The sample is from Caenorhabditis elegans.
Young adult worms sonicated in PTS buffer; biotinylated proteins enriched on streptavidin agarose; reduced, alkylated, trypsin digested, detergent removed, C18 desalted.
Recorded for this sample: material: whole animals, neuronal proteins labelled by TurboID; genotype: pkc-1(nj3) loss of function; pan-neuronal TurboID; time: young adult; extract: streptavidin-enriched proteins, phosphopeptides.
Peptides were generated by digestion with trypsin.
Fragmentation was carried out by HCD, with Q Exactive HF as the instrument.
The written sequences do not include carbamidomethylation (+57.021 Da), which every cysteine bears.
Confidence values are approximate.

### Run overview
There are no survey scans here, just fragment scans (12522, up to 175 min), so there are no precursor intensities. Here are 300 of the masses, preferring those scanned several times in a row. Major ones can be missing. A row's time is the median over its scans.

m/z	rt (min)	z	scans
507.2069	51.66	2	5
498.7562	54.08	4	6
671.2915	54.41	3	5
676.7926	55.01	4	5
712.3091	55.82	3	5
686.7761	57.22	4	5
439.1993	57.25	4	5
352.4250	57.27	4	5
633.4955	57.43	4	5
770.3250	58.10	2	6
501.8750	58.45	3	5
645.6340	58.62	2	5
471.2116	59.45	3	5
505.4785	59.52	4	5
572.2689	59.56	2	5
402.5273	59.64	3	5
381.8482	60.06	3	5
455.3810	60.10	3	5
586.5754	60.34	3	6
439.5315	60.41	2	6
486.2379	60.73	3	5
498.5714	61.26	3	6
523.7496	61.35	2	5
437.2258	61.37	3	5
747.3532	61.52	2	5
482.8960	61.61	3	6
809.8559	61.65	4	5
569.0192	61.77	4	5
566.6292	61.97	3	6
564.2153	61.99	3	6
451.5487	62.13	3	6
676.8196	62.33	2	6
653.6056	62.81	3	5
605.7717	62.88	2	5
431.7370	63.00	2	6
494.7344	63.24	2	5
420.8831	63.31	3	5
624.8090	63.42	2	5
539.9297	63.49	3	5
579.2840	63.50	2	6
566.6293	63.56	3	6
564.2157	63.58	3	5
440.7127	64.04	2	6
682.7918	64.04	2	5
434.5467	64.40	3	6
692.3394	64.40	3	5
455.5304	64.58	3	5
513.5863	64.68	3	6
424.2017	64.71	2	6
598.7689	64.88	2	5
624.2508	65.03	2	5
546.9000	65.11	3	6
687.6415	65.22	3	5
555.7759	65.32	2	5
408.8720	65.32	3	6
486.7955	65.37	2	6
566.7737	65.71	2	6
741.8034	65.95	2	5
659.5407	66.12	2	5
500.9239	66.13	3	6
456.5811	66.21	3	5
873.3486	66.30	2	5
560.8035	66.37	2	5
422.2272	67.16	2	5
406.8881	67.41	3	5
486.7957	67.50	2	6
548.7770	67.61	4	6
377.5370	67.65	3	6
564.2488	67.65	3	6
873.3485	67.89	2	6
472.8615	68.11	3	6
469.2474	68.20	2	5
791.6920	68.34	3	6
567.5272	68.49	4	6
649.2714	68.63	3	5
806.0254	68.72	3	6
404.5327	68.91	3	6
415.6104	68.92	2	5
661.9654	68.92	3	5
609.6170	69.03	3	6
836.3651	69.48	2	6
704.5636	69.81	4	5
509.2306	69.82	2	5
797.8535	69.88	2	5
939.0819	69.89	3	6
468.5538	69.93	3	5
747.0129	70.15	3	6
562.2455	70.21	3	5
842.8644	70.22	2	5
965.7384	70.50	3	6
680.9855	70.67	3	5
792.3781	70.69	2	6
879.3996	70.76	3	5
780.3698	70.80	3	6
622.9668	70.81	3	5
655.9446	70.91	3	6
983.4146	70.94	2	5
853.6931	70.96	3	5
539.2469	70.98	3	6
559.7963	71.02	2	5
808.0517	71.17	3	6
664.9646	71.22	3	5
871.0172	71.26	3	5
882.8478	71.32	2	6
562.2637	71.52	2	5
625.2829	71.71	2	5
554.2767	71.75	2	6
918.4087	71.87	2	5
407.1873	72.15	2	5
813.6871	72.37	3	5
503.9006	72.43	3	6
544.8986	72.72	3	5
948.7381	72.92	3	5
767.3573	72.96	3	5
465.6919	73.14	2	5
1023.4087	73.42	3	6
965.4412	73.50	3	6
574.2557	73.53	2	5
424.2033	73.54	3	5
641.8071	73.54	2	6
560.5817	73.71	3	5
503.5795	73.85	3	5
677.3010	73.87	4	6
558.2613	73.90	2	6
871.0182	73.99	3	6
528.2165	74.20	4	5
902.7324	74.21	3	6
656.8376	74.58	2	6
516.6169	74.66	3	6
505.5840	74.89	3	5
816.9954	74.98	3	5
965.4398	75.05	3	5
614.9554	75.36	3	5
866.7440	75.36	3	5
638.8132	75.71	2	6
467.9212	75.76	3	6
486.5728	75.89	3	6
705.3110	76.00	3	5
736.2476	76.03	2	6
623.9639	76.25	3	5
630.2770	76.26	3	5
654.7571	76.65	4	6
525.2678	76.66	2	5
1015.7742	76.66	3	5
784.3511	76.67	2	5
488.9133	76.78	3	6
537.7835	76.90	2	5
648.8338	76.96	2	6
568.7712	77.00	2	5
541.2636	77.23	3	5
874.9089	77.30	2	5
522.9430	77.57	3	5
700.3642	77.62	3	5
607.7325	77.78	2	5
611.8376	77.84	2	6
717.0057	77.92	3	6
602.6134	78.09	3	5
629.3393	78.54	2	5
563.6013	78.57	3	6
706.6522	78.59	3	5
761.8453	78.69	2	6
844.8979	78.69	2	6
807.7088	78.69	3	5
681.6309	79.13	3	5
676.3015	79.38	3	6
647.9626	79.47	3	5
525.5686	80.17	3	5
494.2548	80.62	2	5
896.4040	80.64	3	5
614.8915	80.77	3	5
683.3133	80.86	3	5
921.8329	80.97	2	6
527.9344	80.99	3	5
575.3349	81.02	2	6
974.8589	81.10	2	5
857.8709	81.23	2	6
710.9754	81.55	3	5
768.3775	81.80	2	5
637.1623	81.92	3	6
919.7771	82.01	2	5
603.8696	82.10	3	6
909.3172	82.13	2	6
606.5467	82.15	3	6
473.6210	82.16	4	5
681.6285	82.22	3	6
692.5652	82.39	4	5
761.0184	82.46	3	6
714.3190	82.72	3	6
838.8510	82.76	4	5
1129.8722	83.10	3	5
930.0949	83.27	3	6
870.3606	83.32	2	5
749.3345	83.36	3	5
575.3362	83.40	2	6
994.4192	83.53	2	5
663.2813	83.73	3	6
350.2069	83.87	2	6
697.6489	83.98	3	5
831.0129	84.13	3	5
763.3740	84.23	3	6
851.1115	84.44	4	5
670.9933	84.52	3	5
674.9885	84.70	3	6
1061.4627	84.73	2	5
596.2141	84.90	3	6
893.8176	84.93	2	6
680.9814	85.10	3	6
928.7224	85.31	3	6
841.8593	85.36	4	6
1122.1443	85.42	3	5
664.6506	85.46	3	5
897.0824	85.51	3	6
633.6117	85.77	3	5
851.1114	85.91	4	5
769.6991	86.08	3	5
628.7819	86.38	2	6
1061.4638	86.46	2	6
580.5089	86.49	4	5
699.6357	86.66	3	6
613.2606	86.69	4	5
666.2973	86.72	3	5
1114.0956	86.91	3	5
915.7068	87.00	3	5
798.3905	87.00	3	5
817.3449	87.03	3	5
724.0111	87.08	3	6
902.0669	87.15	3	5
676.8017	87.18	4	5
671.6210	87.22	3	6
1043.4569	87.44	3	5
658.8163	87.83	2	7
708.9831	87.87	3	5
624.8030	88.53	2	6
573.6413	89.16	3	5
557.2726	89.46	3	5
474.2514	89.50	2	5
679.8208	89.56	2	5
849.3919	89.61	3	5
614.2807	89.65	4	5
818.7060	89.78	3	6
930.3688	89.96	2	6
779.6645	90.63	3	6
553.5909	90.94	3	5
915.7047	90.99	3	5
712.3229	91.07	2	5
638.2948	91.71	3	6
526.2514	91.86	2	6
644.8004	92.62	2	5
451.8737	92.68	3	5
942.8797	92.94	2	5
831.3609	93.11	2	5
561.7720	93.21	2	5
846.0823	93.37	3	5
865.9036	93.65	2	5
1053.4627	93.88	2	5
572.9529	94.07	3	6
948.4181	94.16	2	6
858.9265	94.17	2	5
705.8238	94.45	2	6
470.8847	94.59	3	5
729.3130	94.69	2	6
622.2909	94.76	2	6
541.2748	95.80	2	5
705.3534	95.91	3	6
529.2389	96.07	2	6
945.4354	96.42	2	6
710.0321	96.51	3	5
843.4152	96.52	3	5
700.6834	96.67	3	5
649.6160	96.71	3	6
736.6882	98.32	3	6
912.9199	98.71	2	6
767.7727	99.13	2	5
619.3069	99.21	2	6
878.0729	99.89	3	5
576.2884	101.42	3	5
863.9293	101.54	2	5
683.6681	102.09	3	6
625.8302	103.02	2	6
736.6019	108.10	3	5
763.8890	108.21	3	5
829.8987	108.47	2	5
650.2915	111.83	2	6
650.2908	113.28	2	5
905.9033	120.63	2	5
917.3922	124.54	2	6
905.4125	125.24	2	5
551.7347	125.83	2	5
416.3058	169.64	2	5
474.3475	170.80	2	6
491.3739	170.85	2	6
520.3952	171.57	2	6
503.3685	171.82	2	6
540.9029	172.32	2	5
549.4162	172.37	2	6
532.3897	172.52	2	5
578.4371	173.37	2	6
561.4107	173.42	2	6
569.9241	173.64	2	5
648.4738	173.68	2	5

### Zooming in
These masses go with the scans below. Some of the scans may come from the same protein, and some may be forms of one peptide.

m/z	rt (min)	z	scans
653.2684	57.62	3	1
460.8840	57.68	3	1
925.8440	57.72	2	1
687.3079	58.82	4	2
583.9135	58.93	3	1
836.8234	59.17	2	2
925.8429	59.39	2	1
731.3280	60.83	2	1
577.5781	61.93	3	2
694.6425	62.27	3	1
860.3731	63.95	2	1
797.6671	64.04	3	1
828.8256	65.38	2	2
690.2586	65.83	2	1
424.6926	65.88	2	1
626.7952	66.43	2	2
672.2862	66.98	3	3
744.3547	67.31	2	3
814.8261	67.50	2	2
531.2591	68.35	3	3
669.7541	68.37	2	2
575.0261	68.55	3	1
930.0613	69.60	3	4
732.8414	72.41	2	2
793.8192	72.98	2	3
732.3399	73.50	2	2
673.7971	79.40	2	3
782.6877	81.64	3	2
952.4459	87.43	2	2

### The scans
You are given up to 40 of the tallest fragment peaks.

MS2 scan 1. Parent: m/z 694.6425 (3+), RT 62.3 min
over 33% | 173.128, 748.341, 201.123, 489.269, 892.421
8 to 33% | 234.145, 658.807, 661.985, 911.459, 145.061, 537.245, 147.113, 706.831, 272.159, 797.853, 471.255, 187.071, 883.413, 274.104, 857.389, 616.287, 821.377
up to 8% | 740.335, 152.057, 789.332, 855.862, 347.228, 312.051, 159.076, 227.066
Sequence: SLAAEAPRDDRDDT[Phospho]PGTSK
Estimated confidence: high
Also possible: -
Source protein: Mortality factor related protein 1 (mrg-1, A7DTF0)
Fragment matches: y1 147.11; y2 234.15; y5 489.27; b2 201.12; b3 272.16; b9 911.46; b13²⁺ 706.83; y5-H2O 471.26; y10-H3PO4²⁺ 537.25; y15-H3PO4²⁺ 821.38; y17-H3PO4²⁺ 892.42; b14-H3PO4²⁺ 748.34; a2 173.13; parent-H3PO4³⁺ 661.99; GT internal 159.08

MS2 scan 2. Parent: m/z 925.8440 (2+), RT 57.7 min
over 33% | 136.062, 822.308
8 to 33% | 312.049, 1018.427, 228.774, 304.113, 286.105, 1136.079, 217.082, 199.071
Sequence: ESSESSQT[Phospho]IDDNDSEK
Estimated confidence: low
Also possible: ESSESS[Phospho]QTIDDNDSEK, very low; ESSESSQTIDDNDS[Phospho]EK, very low; ESS[Phospho]ESSQTIDDNDSEK, very low
The doubt is over which residue is modified.
Source protein: Calcium/calmodulin-dependent protein kinase type II (unc-43, O62305), if the peptide is right
Fragment matches for the first candidate: y7 822.31; b2 217.08; b3 304.11; y9-H3PO4 1018.43; b2-H2O 199.07; b3-H2O 286.11

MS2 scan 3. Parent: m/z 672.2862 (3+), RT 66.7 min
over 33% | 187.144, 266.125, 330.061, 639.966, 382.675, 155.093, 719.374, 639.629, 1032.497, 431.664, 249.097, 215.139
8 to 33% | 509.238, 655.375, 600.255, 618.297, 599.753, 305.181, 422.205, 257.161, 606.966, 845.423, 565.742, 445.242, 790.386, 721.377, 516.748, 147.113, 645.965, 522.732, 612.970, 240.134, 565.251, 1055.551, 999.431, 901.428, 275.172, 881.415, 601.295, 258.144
Sequence: HQTGDRS[Phospho]PLGS[Phospho]PISM[Oxidation]QK
Estimated confidence: high
Also possible: HQT[Phospho]GDRSPLGS[Phospho]PISM[Oxidation]QK, very low
The doubt is over which residue is modified.
Source protein: Calcium-activated potassium channel slo-1 (slo-1, Q95V25)
Fragment matches for the first candidate: y1 147.11; y2 275.17; y3 422.21; y4 509.24; y6 719.37; b2 266.13; b7²⁺ 431.66; y2-H2O 257.16; y2-NH3 258.14; y4-CH4SO 445.24; y6-CH4SO 655.38; y8-H3PO4 845.42; y10-H3PO4 1055.55; b2-NH3 249.10; b7-H3PO4²⁺ 382.68; b11-H3PO4²⁺ 599.75; parent-H3PO4³⁺ 639.63; b11-H3PO4²⁺ iso1 600.26; parent-H3PO4³⁺ iso1 639.97

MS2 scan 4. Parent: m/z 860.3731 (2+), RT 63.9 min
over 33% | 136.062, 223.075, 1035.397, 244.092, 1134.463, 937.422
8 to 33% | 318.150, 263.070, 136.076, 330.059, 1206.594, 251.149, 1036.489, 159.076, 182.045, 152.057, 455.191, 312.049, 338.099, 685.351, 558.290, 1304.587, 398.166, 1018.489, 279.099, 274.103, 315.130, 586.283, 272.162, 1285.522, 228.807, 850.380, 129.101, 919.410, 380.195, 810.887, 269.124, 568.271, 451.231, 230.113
Sequence: ADGATGIVSSSNSSTAS[Phospho]K
Estimated confidence: very low
Also possible: ADGATGIVSSSNSS[Phospho]TASK, very low; ADGATGIVSSSNSST[Phospho]ASK, very low; ADGATGIVSSSNS[Phospho]STASK, very low
The doubt is over which residue is modified.
Source protein: Calcium/calmodulin-dependent protein kinase type II (unc-43, O62305), if the peptide is right
Fragment matches for the first candidate: y10 1035.40; y11 1134.46; b3 244.09; b4 315.13; b7 586.28; b8 685.35; y1-H2O 129.10; y10-H3PO4 937.42; y11-H3PO4 1036.49; y13-H3PO4 1206.59; b5-H2O 398.17; b6-H2O 455.19; b7-H2O 568.27; a2 159.08; a7 558.29; GAT internal 230.11; TGI internal 272.16

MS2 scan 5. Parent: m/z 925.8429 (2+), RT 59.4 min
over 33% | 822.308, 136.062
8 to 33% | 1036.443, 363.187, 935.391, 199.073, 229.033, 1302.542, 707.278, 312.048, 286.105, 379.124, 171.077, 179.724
Sequence: ES[Phospho]SESSQTIDDNDSEK
Estimated confidence: low
Also possible: ESS[Phospho]ESSQTIDDNDSEK, very low; ESSESS[Phospho]QTIDDNDSEK, very low; ESSES[Phospho]SQTIDDNDSEK, very low
The doubt is over which residue is modified.
Source protein: Calcium/calmodulin-dependent protein kinase type II (unc-43, O62305)
Fragment matches for the first candidate: y3 363.19; y6 707.28; y7 822.31; y8 935.39; y9 1036.44; b2-H3PO4 199.07; b3-H3PO4 286.11

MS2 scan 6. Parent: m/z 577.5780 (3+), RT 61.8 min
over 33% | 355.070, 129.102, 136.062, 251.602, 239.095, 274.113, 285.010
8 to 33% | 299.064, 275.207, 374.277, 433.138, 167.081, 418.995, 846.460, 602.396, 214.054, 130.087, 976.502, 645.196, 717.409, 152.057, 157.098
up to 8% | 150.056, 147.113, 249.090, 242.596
Sequence: TM[Oxidation]DS[Phospho]PQEEDVEVKK
Estimated confidence: high
Also possible: T[Phospho]M[Oxidation]DSPQEEDVEVKK, very low
The doubt is over which residue is modified.
Source protein: Putative choline-phosphate cytidylyltransferase (pcyt-1, P49583)
Fragment matches for the first candidate: y1 147.11; y2 275.21; y3 374.28; y5 602.40; y6 717.41; y7 846.46; b2 249.09; y1-H2O 129.10; y1-NH3 130.09; b4-H3PO4 433.14

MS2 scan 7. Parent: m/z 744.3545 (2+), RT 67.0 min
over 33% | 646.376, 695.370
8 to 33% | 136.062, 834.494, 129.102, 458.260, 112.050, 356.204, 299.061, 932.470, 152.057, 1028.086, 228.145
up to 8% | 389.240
Sequence: ARQPS[Phospho]IAKS[Phospho]LEK
Estimated confidence: high
Also possible: -
Source protein: Uncharacterized helicase C28H8.3 (C28H8.3, Q09475)
Fragment matches: y3 389.24; b2 228.15; b3 356.20; b8 932.47; y1-H2O 129.10; y4-H3PO4 458.26; b8-H3PO4 834.49; parent-H3PO4²⁺ 695.37

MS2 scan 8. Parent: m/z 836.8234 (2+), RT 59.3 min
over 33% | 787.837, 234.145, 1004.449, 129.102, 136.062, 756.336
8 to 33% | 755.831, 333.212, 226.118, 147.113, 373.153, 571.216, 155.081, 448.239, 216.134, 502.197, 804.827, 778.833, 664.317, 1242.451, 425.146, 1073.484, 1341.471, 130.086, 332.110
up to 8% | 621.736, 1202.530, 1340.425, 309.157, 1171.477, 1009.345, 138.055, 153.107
Sequence: PGAM[Oxidation]ES[Phospho]PNESEDVSK
Estimated confidence: very high
Also possible: -
Source protein: Protein MAK10 homolog (natc-1, O17003)
Fragment matches: y1 147.11; y2 234.15; y3 333.21; y4 448.24; y6 664.32; y9 1004.45; b2 155.08; b3 226.12; b4 373.15; b5 502.20; b12 1340.43; y1-H2O 129.10; y1-NH3 130.09; y2-H2O 216.13; y10-H3PO4 1073.48; b4-CH4SO 309.16; b6-H3PO4 571.22; b12-H3PO4 1242.45; parent-H3PO4²⁺ 787.84; parent-CH4SO²⁺ 804.83; SED internal 332.11

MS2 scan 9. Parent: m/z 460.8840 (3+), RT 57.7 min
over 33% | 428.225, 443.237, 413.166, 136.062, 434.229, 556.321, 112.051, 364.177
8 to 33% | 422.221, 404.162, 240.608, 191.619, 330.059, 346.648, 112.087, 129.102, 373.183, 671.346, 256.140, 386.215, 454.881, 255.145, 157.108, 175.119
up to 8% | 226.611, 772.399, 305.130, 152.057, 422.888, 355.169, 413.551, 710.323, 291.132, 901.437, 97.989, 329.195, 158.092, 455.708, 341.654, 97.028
Sequence: RRS[Phospho]ETDIGGGPR
Estimated confidence: very high
Also possible: -
Source protein: Protein kinase C (pkc-2, A0A4V6M3D7)
Fragment matches: y1 175.12; y3 329.20; y4 386.22; y5 443.24; y6 556.32; y7 671.35; y8 772.40; y9 901.44; b2²⁺ 157.11; b3²⁺ 240.61; b4²⁺ 305.13; b6²⁺ 413.17; y1-NH3 158.09; y2-NH3 255.15; b3-H3PO4²⁺ 191.62; b4-H3PO4²⁺ 256.14; b5-H2O²⁺ 346.65; b6-H3PO4²⁺ 364.18; b6-H2O²⁺ 404.16; parent-H3PO4³⁺ 428.23; parent-H2O³⁺ 454.88; Imm-R-NH3 112.09

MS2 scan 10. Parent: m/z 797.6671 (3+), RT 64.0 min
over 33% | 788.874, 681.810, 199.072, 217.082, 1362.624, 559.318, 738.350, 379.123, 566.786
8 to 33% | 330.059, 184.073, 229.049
Sequence: ESSES[Phospho]SQTIDDNDSEKGGGQLK
Estimated confidence: low
Also possible: ESSESS[Phospho]QTIDDNDSEKGGGQLK, very low; ES[Phospho]SESSQTIDDNDSEKGGGQLK, very low; ESS[Phospho]ESSQTIDDNDSEKGGGQLK, very low
The doubt is over which residue is modified.
Source protein: Calcium/calmodulin-dependent protein kinase type II (unc-43, O62305)
Fragment matches for the first candidate: y6 559.32; y11²⁺ 566.79; y13 1362.62; y13²⁺ 681.81; y14²⁺ 738.35; y15²⁺ 788.87; b2 217.08; b2-H2O 199.07

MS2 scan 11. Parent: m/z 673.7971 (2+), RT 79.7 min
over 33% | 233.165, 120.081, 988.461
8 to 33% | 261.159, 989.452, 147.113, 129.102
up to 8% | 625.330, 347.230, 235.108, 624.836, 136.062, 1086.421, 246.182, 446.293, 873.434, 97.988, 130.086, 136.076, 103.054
Sequence: FIDDQS[Phospho]DVTVK
Estimated confidence: very high
Also possible: -
Source protein: Synaptogenesis protein syg-1 (syg-1, B1Q236)
Fragment matches: y1 147.11; y2 246.18; y3 347.23; y4 446.29; y9 1086.42; b2 261.16; y1-H2O 129.10; y1-NH3 130.09; y8-H3PO4 873.43; y9-H3PO4 988.46; a2 233.17; Imm-F 120.08

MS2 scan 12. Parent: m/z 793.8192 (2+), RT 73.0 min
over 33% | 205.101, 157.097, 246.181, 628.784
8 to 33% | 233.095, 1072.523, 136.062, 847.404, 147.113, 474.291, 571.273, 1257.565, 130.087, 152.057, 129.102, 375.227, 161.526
Sequence: TMDS[Phospho]PQEEDVEVK
Estimated confidence: very high
Also possible: -
Source protein: Putative choline-phosphate cytidylyltransferase (pcyt-1, P49583)
Fragment matches: y1 147.11; y2 246.18; y3 375.23; y4 474.29; y7 847.40; y9 1072.52; b2 233.10; y1-H2O 129.10; y1-NH3 130.09; y10-H3PO4²⁺ 571.27; y11-H3PO4²⁺ 628.78; a2 205.10

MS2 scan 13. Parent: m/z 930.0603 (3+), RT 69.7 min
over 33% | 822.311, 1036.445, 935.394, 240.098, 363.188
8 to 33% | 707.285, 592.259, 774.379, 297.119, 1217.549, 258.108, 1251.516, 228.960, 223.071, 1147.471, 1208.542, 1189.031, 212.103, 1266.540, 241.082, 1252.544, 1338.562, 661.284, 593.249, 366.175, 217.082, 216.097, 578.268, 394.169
Sequence: EQGPPSTIKES[Phospho]SESSQTIDDNDSEK
Estimated confidence: very low
Also possible: EQGPPS[Phospho]TIKESSESSQTIDDNDSEK, very low; EQGPPSTIKESS[Phospho]ESSQTIDDNDSEK, very low; EQGPPST[Phospho]IKESSESSQTIDDNDSEK, very low
The doubt is over which residue is modified.
Source protein: Calcium/calmodulin-dependent protein kinase type II (unc-43, O62305)
Fragment matches for the first candidate: y3 363.19; y5 592.26; y6 707.29; y7 822.31; y8 935.39; y9 1036.45; y12 1338.56; b2 258.11; b12²⁺ 661.28; y10-NH3 1147.47; b2-H2O 240.10; b2-NH3 241.08; b3-H2O 297.12; b4-H2O 394.17; SQ internal 216.10; SE internal 217.08

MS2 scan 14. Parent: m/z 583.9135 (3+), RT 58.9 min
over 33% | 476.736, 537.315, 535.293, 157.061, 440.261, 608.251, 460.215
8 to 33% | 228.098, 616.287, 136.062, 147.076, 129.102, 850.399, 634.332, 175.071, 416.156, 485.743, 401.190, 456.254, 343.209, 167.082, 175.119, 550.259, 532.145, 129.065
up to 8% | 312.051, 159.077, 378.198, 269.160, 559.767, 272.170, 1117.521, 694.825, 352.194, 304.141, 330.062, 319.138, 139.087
Sequence: SSASTTPTS[Phospho]PHCPSPR
Estimated confidence: very high
Also possible: -
Source protein: Raf homolog serine/threonine-protein kinase (lin-45, Q07292)
Fragment matches: y1 175.12; y2 272.17; y4 456.25; y5 616.29; y7 850.40; y10²⁺ 608.25; b2 175.07; y8-H3PO4²⁺ 460.22; y10-H3PO4 1117.52; b2-H2O 157.06; b3-H2O 228.10; a2 147.08

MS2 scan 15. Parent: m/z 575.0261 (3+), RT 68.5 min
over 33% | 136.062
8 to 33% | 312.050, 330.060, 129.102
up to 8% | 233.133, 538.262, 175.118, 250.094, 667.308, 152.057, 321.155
Sequence: unidentified

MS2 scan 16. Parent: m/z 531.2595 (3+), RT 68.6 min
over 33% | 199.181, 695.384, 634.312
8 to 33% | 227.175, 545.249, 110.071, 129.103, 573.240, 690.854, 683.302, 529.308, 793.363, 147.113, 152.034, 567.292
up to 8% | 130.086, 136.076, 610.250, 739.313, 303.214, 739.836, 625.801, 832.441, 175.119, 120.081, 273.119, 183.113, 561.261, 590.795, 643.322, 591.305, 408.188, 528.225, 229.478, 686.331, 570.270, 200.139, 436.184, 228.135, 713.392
Sequence: LLSANYHPS[Phospho]PERK
Estimated confidence: very high
Also possible: -
Source protein: Voltage-dependent T-type calcium channel subunit alpha (cca-1, Q7Z003)
Fragment matches: y1 147.11; y2 303.21; y4 529.31; y6 793.36; y11²⁺ 683.30; y12²⁺ 739.84; b2 227.18; y1-H2O 129.10; y1-NH3 130.09; y6-H3PO4 695.38; y7-H3PO4 832.44; y10-H3PO4²⁺ 590.80; y11-H3PO4²⁺ 634.31; y12-H3PO4²⁺ 690.85; a2 199.18; SAN internal 273.12; SANY internal 436.18; Imm-H 110.07; Imm-Y 136.08

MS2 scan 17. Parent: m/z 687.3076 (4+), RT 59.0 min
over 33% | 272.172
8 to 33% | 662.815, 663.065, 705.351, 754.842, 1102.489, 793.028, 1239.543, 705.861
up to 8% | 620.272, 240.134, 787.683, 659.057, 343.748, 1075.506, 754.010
Sequence: no peptide assigned

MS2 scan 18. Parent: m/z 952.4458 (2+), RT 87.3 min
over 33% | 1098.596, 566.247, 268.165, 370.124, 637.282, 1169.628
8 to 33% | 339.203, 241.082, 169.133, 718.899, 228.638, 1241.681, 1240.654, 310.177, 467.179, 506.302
Sequence: [Acetyl]-S[Phospho]EEPVAAPGTISHPVYK
Estimated confidence: very high
Also possible: -
Source protein: Eukaryotic translation initiation factor 4E-2 (ife-2, Q21693)
Fragment matches: y2 310.18; y4 506.30; y10 1098.60; y11 1169.63; y12 1240.65; y14²⁺ 718.90; b2-H3PO4 241.08; b3-H3PO4 370.12; b4-H3PO4 467.18; b5-H3PO4 566.25; b6-H3PO4 637.28; PVA internal 268.17; PVAA internal 339.20

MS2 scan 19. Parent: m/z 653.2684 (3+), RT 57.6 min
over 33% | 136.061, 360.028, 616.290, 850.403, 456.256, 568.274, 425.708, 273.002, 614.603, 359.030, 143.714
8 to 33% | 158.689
Sequence: KS[Phospho]SASTT[Phospho]PTSPHCPSPR
Estimated confidence: very low
Also possible: KSSAS[Phospho]TT[Phospho]PTSPHCPSPR, very low; KS[Phospho]SAS[Phospho]TTPTSPHCPSPR, very low; KSS[Phospho]ASTT[Phospho]PTSPHCPSPR, very low
The doubt is over which residue is modified.
Source protein: Raf homolog serine/threonine-protein kinase (lin-45, Q07292), if the peptide is right
Fragment matches for the first candidate: y4 456.26; y5 616.29; y7 850.40; y7²⁺ 425.71; y10²⁺ 568.27

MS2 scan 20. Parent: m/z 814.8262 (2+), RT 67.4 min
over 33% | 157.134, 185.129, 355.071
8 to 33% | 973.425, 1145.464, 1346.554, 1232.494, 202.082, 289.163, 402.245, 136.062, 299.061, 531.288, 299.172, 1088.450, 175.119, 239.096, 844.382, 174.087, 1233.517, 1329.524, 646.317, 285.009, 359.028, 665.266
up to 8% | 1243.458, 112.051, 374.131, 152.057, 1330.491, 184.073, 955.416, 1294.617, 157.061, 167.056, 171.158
Sequence: AINSGDES[Phospho]EDELNR
Estimated confidence: very high
Also possible: -
Source protein: PDZ Domain containing (pdzd-8, A0A486WTK6)
Fragment matches: y1 175.12; y2 289.16; y3 402.25; y4 531.29; y5 646.32; y10 1243.46; y11 1330.49; b2 185.13; b3 299.17; y7-H3PO4 844.38; y8-H3PO4 973.43; y9-H3PO4 1088.45; y10-H3PO4 1145.46; y11-H3PO4 1232.49; y12-H3PO4 1346.55; a2 157.13; NS-CO internal 174.09; NS-H2O internal 184.07; NS internal 202.08; NSGD internal 374.13

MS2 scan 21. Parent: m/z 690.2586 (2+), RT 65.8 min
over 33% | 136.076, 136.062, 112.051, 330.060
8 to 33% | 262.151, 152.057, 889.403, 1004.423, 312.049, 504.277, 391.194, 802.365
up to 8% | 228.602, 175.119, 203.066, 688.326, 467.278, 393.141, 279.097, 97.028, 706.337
Sequence: GGYDSNS[Phospho]DLESR
Estimated confidence: high
Also possible: GGYDS[Phospho]NSDLESR, very low
The doubt is over which residue is modified.
Source protein: Golgi-specific brefeldin A-resistance guanine nucleotide exchange factor 1 homolog (gbf-1, G5EGS5)
Fragment matches for the first candidate: y1 175.12; y2 262.15; y3 391.19; y4 504.28; b4 393.14; y6-H3PO4 688.33; y7-H3PO4 802.37; y8-H3PO4 889.40; y9-H3PO4 1004.42; DS internal 203.07; YD internal 279.10; Imm-Y 136.08

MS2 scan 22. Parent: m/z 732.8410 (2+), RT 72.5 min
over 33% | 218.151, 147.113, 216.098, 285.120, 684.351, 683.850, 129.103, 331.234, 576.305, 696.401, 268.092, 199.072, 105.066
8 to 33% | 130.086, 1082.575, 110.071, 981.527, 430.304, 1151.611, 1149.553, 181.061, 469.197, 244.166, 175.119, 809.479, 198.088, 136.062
Sequence: SQS[Phospho]TGDIHEVIAK
Estimated confidence: very high
Also possible: -
Source protein: RICTOR_N domain-containing protein (rict-1, G5EFN2)
Fragment matches: y1 147.11; y2 218.15; y3 331.23; y4 430.30; y6 696.40; y7 809.48; y9 981.53; y10 1082.58; b2 216.10; y1-H2O 129.10; y1-NH3 130.09; y11-H3PO4 1151.61; y11-H3PO4²⁺ 576.31; b2-H2O 198.09; b2-NH3 199.07; b3-H3PO4 285.12; b9-H3PO4²⁺ 469.20; b11-H3PO4 1149.55; parent-H3PO4²⁺ 683.85; Imm-H 110.07; parent-H3PO4²⁺ iso1 684.35

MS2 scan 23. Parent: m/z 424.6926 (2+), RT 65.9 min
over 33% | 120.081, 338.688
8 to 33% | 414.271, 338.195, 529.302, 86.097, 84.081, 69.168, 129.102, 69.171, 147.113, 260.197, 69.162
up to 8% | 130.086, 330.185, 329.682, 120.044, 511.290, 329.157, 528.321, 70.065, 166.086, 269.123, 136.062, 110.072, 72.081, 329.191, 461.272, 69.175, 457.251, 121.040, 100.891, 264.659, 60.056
Sequence: unassigned

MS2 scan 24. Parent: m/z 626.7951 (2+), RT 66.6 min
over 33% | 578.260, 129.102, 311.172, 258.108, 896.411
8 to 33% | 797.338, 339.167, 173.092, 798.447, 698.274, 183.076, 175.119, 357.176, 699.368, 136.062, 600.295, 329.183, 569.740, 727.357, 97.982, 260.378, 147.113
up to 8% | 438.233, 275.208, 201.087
Sequence: EAGVVVTDS[Phospho]PAK
Estimated confidence: moderate
Also possible: EAGVVVT[Phospho]DSPAK, very low
The doubt is over which residue is modified.
Source protein: Succinate--CoA ligase [ADP/GDP-forming] subunit alpha, mitochondrial (sucl-1, P53596)
Fragment matches for the first candidate: y1 147.11; y6 698.27; y7 797.34; y8 896.41; b2 201.09; b3 258.11; b4 357.18; y1-H2O 129.10; y6-H3PO4 600.30; y7-H3PO4 699.37; b2-H2O 183.08; b4-H2O 339.17; b5-H2O 438.23; a2 173.09; a4 329.18

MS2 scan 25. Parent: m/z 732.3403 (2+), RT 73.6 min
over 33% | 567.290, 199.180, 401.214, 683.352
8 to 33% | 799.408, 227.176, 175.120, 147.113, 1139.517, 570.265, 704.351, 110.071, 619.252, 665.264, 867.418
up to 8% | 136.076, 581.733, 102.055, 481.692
Relative to scan 16, this peptide measures about 128.09 Da lighter. The peaks in common include scan 16's b2. Moved by the same mass, divided by the ion's charge: scan 16's y2 to 175.12 (y1 here), y4 to 401.21 (y3 here), y6 to 665.26 (y5 here), y11²⁺ to 619.25 (y10²⁺ here).
Sequence: LLSANYHPS[Phospho]PER
Estimated confidence: very high
Also possible: -
Source protein: Voltage-dependent T-type calcium channel subunit alpha (cca-1, Q7Z003)
Fragment matches: y1 175.12; y3 401.21; y5 665.26; y10²⁺ 619.25; b2 227.18; b7 799.41; y5-H3PO4 567.29; y6-H3PO4 704.35; y7-H3PO4 867.42; y10-H3PO4 1139.52; y10-H3PO4²⁺ 570.27; a2 199.18; parent-H3PO4²⁺ 683.35; Imm-E 102.06; Imm-H 110.07; Imm-Y 136.08

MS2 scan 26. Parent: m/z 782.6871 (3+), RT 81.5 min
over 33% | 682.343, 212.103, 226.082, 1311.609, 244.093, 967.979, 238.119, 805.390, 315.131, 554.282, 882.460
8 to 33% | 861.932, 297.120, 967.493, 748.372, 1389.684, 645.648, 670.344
Sequence: SS[Phospho]SAPNINAINDEATVQHNQR
Estimated confidence: very low
Also possible: S[Phospho]SSAPNINAINDEATVQHNQR, very low; SSS[Phospho]APNINAINDEATVQHNQR, very low
The doubt is over which residue is modified.
Source protein: Raf homolog serine/threonine-protein kinase (lin-45, Q07292)
Fragment matches for the first candidate: y4 554.28; y5 682.34; y7 882.46; y11 1311.61; y13²⁺ 748.37; y14²⁺ 805.39; y15²⁺ 861.93; y17²⁺ 967.49; b3-H3PO4 244.09; b4-H3PO4 315.13; PN internal 212.10

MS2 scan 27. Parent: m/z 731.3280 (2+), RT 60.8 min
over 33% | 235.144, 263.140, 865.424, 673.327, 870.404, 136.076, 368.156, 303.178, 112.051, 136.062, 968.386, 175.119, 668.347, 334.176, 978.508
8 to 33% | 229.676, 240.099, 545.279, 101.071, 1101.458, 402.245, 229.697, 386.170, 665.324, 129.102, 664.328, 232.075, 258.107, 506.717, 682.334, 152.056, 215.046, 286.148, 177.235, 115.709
Sequence: EQQLGS[Phospho]AHEVQR
Estimated confidence: very high
Also possible: -
Source protein: Spectrin alpha chain (spc-1, Q21408)
Fragment matches: y1 175.12; y2 303.18; y3 402.25; y5 668.35; b2 258.11; b3 386.17; y2-NH3 286.15; y8-H3PO4 865.42; y9-H3PO4 978.51; b2-H2O 240.10; b3-H2O 368.16; parent-H3PO4²⁺ 682.33; Imm-Q 101.07

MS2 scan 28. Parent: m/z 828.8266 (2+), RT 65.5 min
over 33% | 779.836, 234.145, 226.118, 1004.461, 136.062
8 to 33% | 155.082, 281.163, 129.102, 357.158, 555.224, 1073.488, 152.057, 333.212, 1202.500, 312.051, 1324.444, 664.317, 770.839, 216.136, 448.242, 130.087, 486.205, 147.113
Relative to scan 8, the neutral mass is about 15.99 Da lighter. Shared peaks include scan 8's b2, b3, y1, y2, y3, y4, y6 and y9. Moved by the same mass: scan 8's b4 to 357.16, b5 to 486.21, b12 to 1324.44.
Sequence: PGAMES[Phospho]PNESEDVSK
Estimated confidence: very high
Also possible: -
Source protein: Protein MAK10 homolog (natc-1, O17003)
Fragment matches: y1 147.11; y2 234.15; y3 333.21; y4 448.24; y6 664.32; y9 1004.46; b2 155.08; b3 226.12; b4 357.16; b5 486.21; b12 1324.44; y1-H2O 129.10; y1-NH3 130.09; y2-H2O 216.14; y10-H3PO4 1073.49; y11-H3PO4 1202.50; b6-H3PO4 555.22; parent-H3PO4²⁺ 779.84

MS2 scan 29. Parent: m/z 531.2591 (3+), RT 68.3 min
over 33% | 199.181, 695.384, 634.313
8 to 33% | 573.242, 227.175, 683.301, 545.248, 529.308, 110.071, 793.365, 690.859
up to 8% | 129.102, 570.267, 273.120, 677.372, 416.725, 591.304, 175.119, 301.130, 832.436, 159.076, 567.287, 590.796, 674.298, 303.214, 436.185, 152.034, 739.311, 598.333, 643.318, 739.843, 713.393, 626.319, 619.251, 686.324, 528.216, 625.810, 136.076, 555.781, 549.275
Same precursor as scan 16 and at about the same time. The peaks in common include scan 16's b2, y2, y4, y6, y11²⁺ and y12²⁺.
Sequence: LLSANYHPS[Phospho]PERK
Estimated confidence: very high
Also possible: -
Source protein: Voltage-dependent T-type calcium channel subunit alpha (cca-1, Q7Z003)
Fragment matches: y2 303.21; y4 529.31; y6 793.37; y11²⁺ 683.30; y12²⁺ 739.84; b2 227.18; y1-H2O 129.10; y5-H3PO4 598.33; y6-H3PO4 695.38; y7-H3PO4 832.44; y7-H3PO4²⁺ 416.73; y10-H3PO4²⁺ 590.80; y11-H3PO4²⁺ 634.31; y11-H2O²⁺ 674.30; y12-H3PO4²⁺ 690.86; a2 199.18; SA internal 159.08; SAN internal 273.12; YH internal 301.13; SANY internal 436.19; Imm-H 110.07; Imm-Y 136.08

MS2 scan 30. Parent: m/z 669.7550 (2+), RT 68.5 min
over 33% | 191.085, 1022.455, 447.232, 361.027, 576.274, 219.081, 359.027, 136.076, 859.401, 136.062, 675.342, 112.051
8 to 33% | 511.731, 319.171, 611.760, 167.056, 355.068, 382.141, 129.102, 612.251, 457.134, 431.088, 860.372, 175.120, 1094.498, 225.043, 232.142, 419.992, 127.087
Sequence: M[Oxidation]AYS[Phospho]DVEGASGR
Estimated confidence: very high
Also possible: -
Source protein: Golgi-specific brefeldin A-resistance guanine nucleotide exchange factor 1 homolog (gbf-1, G5EGS5)
Fragment matches: y1 175.12; y2 232.14; y3 319.17; y5 447.23; y6 576.27; y7 675.34; b2 219.08; b3 382.14; y9-H3PO4 859.40; y10-H3PO4 1022.46; y10-H3PO4²⁺ 511.73; a2 191.09; Imm-Y 136.08

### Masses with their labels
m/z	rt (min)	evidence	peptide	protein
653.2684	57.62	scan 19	KS[Phospho]SASTT[Phospho]PTSPHCPSPR (only a guess)	lin-45, if the peptide is right
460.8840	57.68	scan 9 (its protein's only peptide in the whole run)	RRS[Phospho]ETDIGGGPR	pkc-2 (rests on one peptide)
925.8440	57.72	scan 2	ESSESSQT[Phospho]IDDNDSEK (only a guess)	unc-43, if the peptide is right
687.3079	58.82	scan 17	unknown	-
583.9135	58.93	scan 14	SSASTTPTS[Phospho]PHCPSPR	lin-45
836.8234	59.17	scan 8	PGAM[Oxidation]ES[Phospho]PNESEDVSK	natc-1
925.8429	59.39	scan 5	ES[Phospho]SESSQTIDDNDSEK (site uncertain)	unc-43
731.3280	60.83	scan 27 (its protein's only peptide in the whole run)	EQQLGS[Phospho]AHEVQR	spc-1 (rests on one peptide)
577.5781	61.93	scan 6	TM[Oxidation]DS[Phospho]PQEEDVEVKK (site uncertain)	pcyt-1
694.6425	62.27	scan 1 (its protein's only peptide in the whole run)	SLAAEAPRDDRDDT[Phospho]PGTSK	mrg-1 (rests on one peptide)
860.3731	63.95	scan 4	ADGATGIVSSSNSSTAS[Phospho]K (only a guess)	unc-43, if the peptide is right
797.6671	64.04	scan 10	ESSES[Phospho]SQTIDDNDSEKGGGQLK (site uncertain)	unc-43
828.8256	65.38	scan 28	PGAMES[Phospho]PNESEDVSK	natc-1
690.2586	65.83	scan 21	GGYDSNS[Phospho]DLESR (site uncertain)	gbf-1
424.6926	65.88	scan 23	unknown	-
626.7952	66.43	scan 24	EAGVVVTDS[Phospho]PAK (site uncertain)	sucl-1
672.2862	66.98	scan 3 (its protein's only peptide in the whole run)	HQTGDRS[Phospho]PLGS[Phospho]PISM[Oxidation]QK (site uncertain)	slo-1 (rests on one peptide)
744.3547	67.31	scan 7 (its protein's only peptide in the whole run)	ARQPS[Phospho]IAKS[Phospho]LEK	C28H8.3 (rests on one peptide)
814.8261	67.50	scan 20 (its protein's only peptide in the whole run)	AINSGDES[Phospho]EDELNR	pdzd-8 (rests on one peptide)
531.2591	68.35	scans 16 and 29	LLSANYHPS[Phospho]PERK	cca-1
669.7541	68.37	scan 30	M[Oxidation]AYS[Phospho]DVEGASGR	gbf-1
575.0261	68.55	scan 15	unknown	-
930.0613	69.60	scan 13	EQGPPSTIKES[Phospho]SESSQTIDDNDSEK (site uncertain)	unc-43
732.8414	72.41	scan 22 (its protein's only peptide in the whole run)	SQS[Phospho]TGDIHEVIAK	rict-1 (rests on one peptide)
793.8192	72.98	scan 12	TMDS[Phospho]PQEEDVEVK	pcyt-1
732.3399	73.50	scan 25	LLSANYHPS[Phospho]PER	cca-1
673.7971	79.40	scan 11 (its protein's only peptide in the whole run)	FIDDQS[Phospho]DVTVK	syg-1 (rests on one peptide)
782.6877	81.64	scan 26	SS[Phospho]SAPNINAINDEATVQHNQR (site uncertain)	lin-45
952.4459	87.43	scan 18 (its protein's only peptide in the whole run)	[Acetyl]-S[Phospho]EEPVAAPGTISHPVYK	ife-2 (rests on one peptide)

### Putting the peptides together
- Scans 5, 10 and 13: 3 peptides of Calcium/calmodulin-dependent protein kinase type II (unc-43, O62305). These scans cover residues 523-553 of its 720 residues. Scans 2 and 4 may belong here too.
- Scans 6 and 12: 2 peptides of Putative choline-phosphate cytidylyltransferase (pcyt-1, P49583). These scans cover residues 15-28 of its 362 residues.
- Scans 14 and 26: 2 peptides of Raf homolog serine/threonine-protein kinase (lin-45, Q07292). These scans cover residues 9-24 and 310-330 of its 813 residues. Scan 19 may belong here too.
- Scans 16, 25 and 29: 2 peptides of Voltage-dependent T-type calcium channel subunit alpha (cca-1, Q7Z003). These scans cover residues 997-1009 of its 1885 residues.
- Scans 21 and 30: 2 peptides of Golgi-specific brefeldin A-resistance guanine nucleotide exchange factor 1 homolog (gbf-1, G5EGS5). These scans cover residues 1277-1288 and 1308-1319 of its 1975 residues.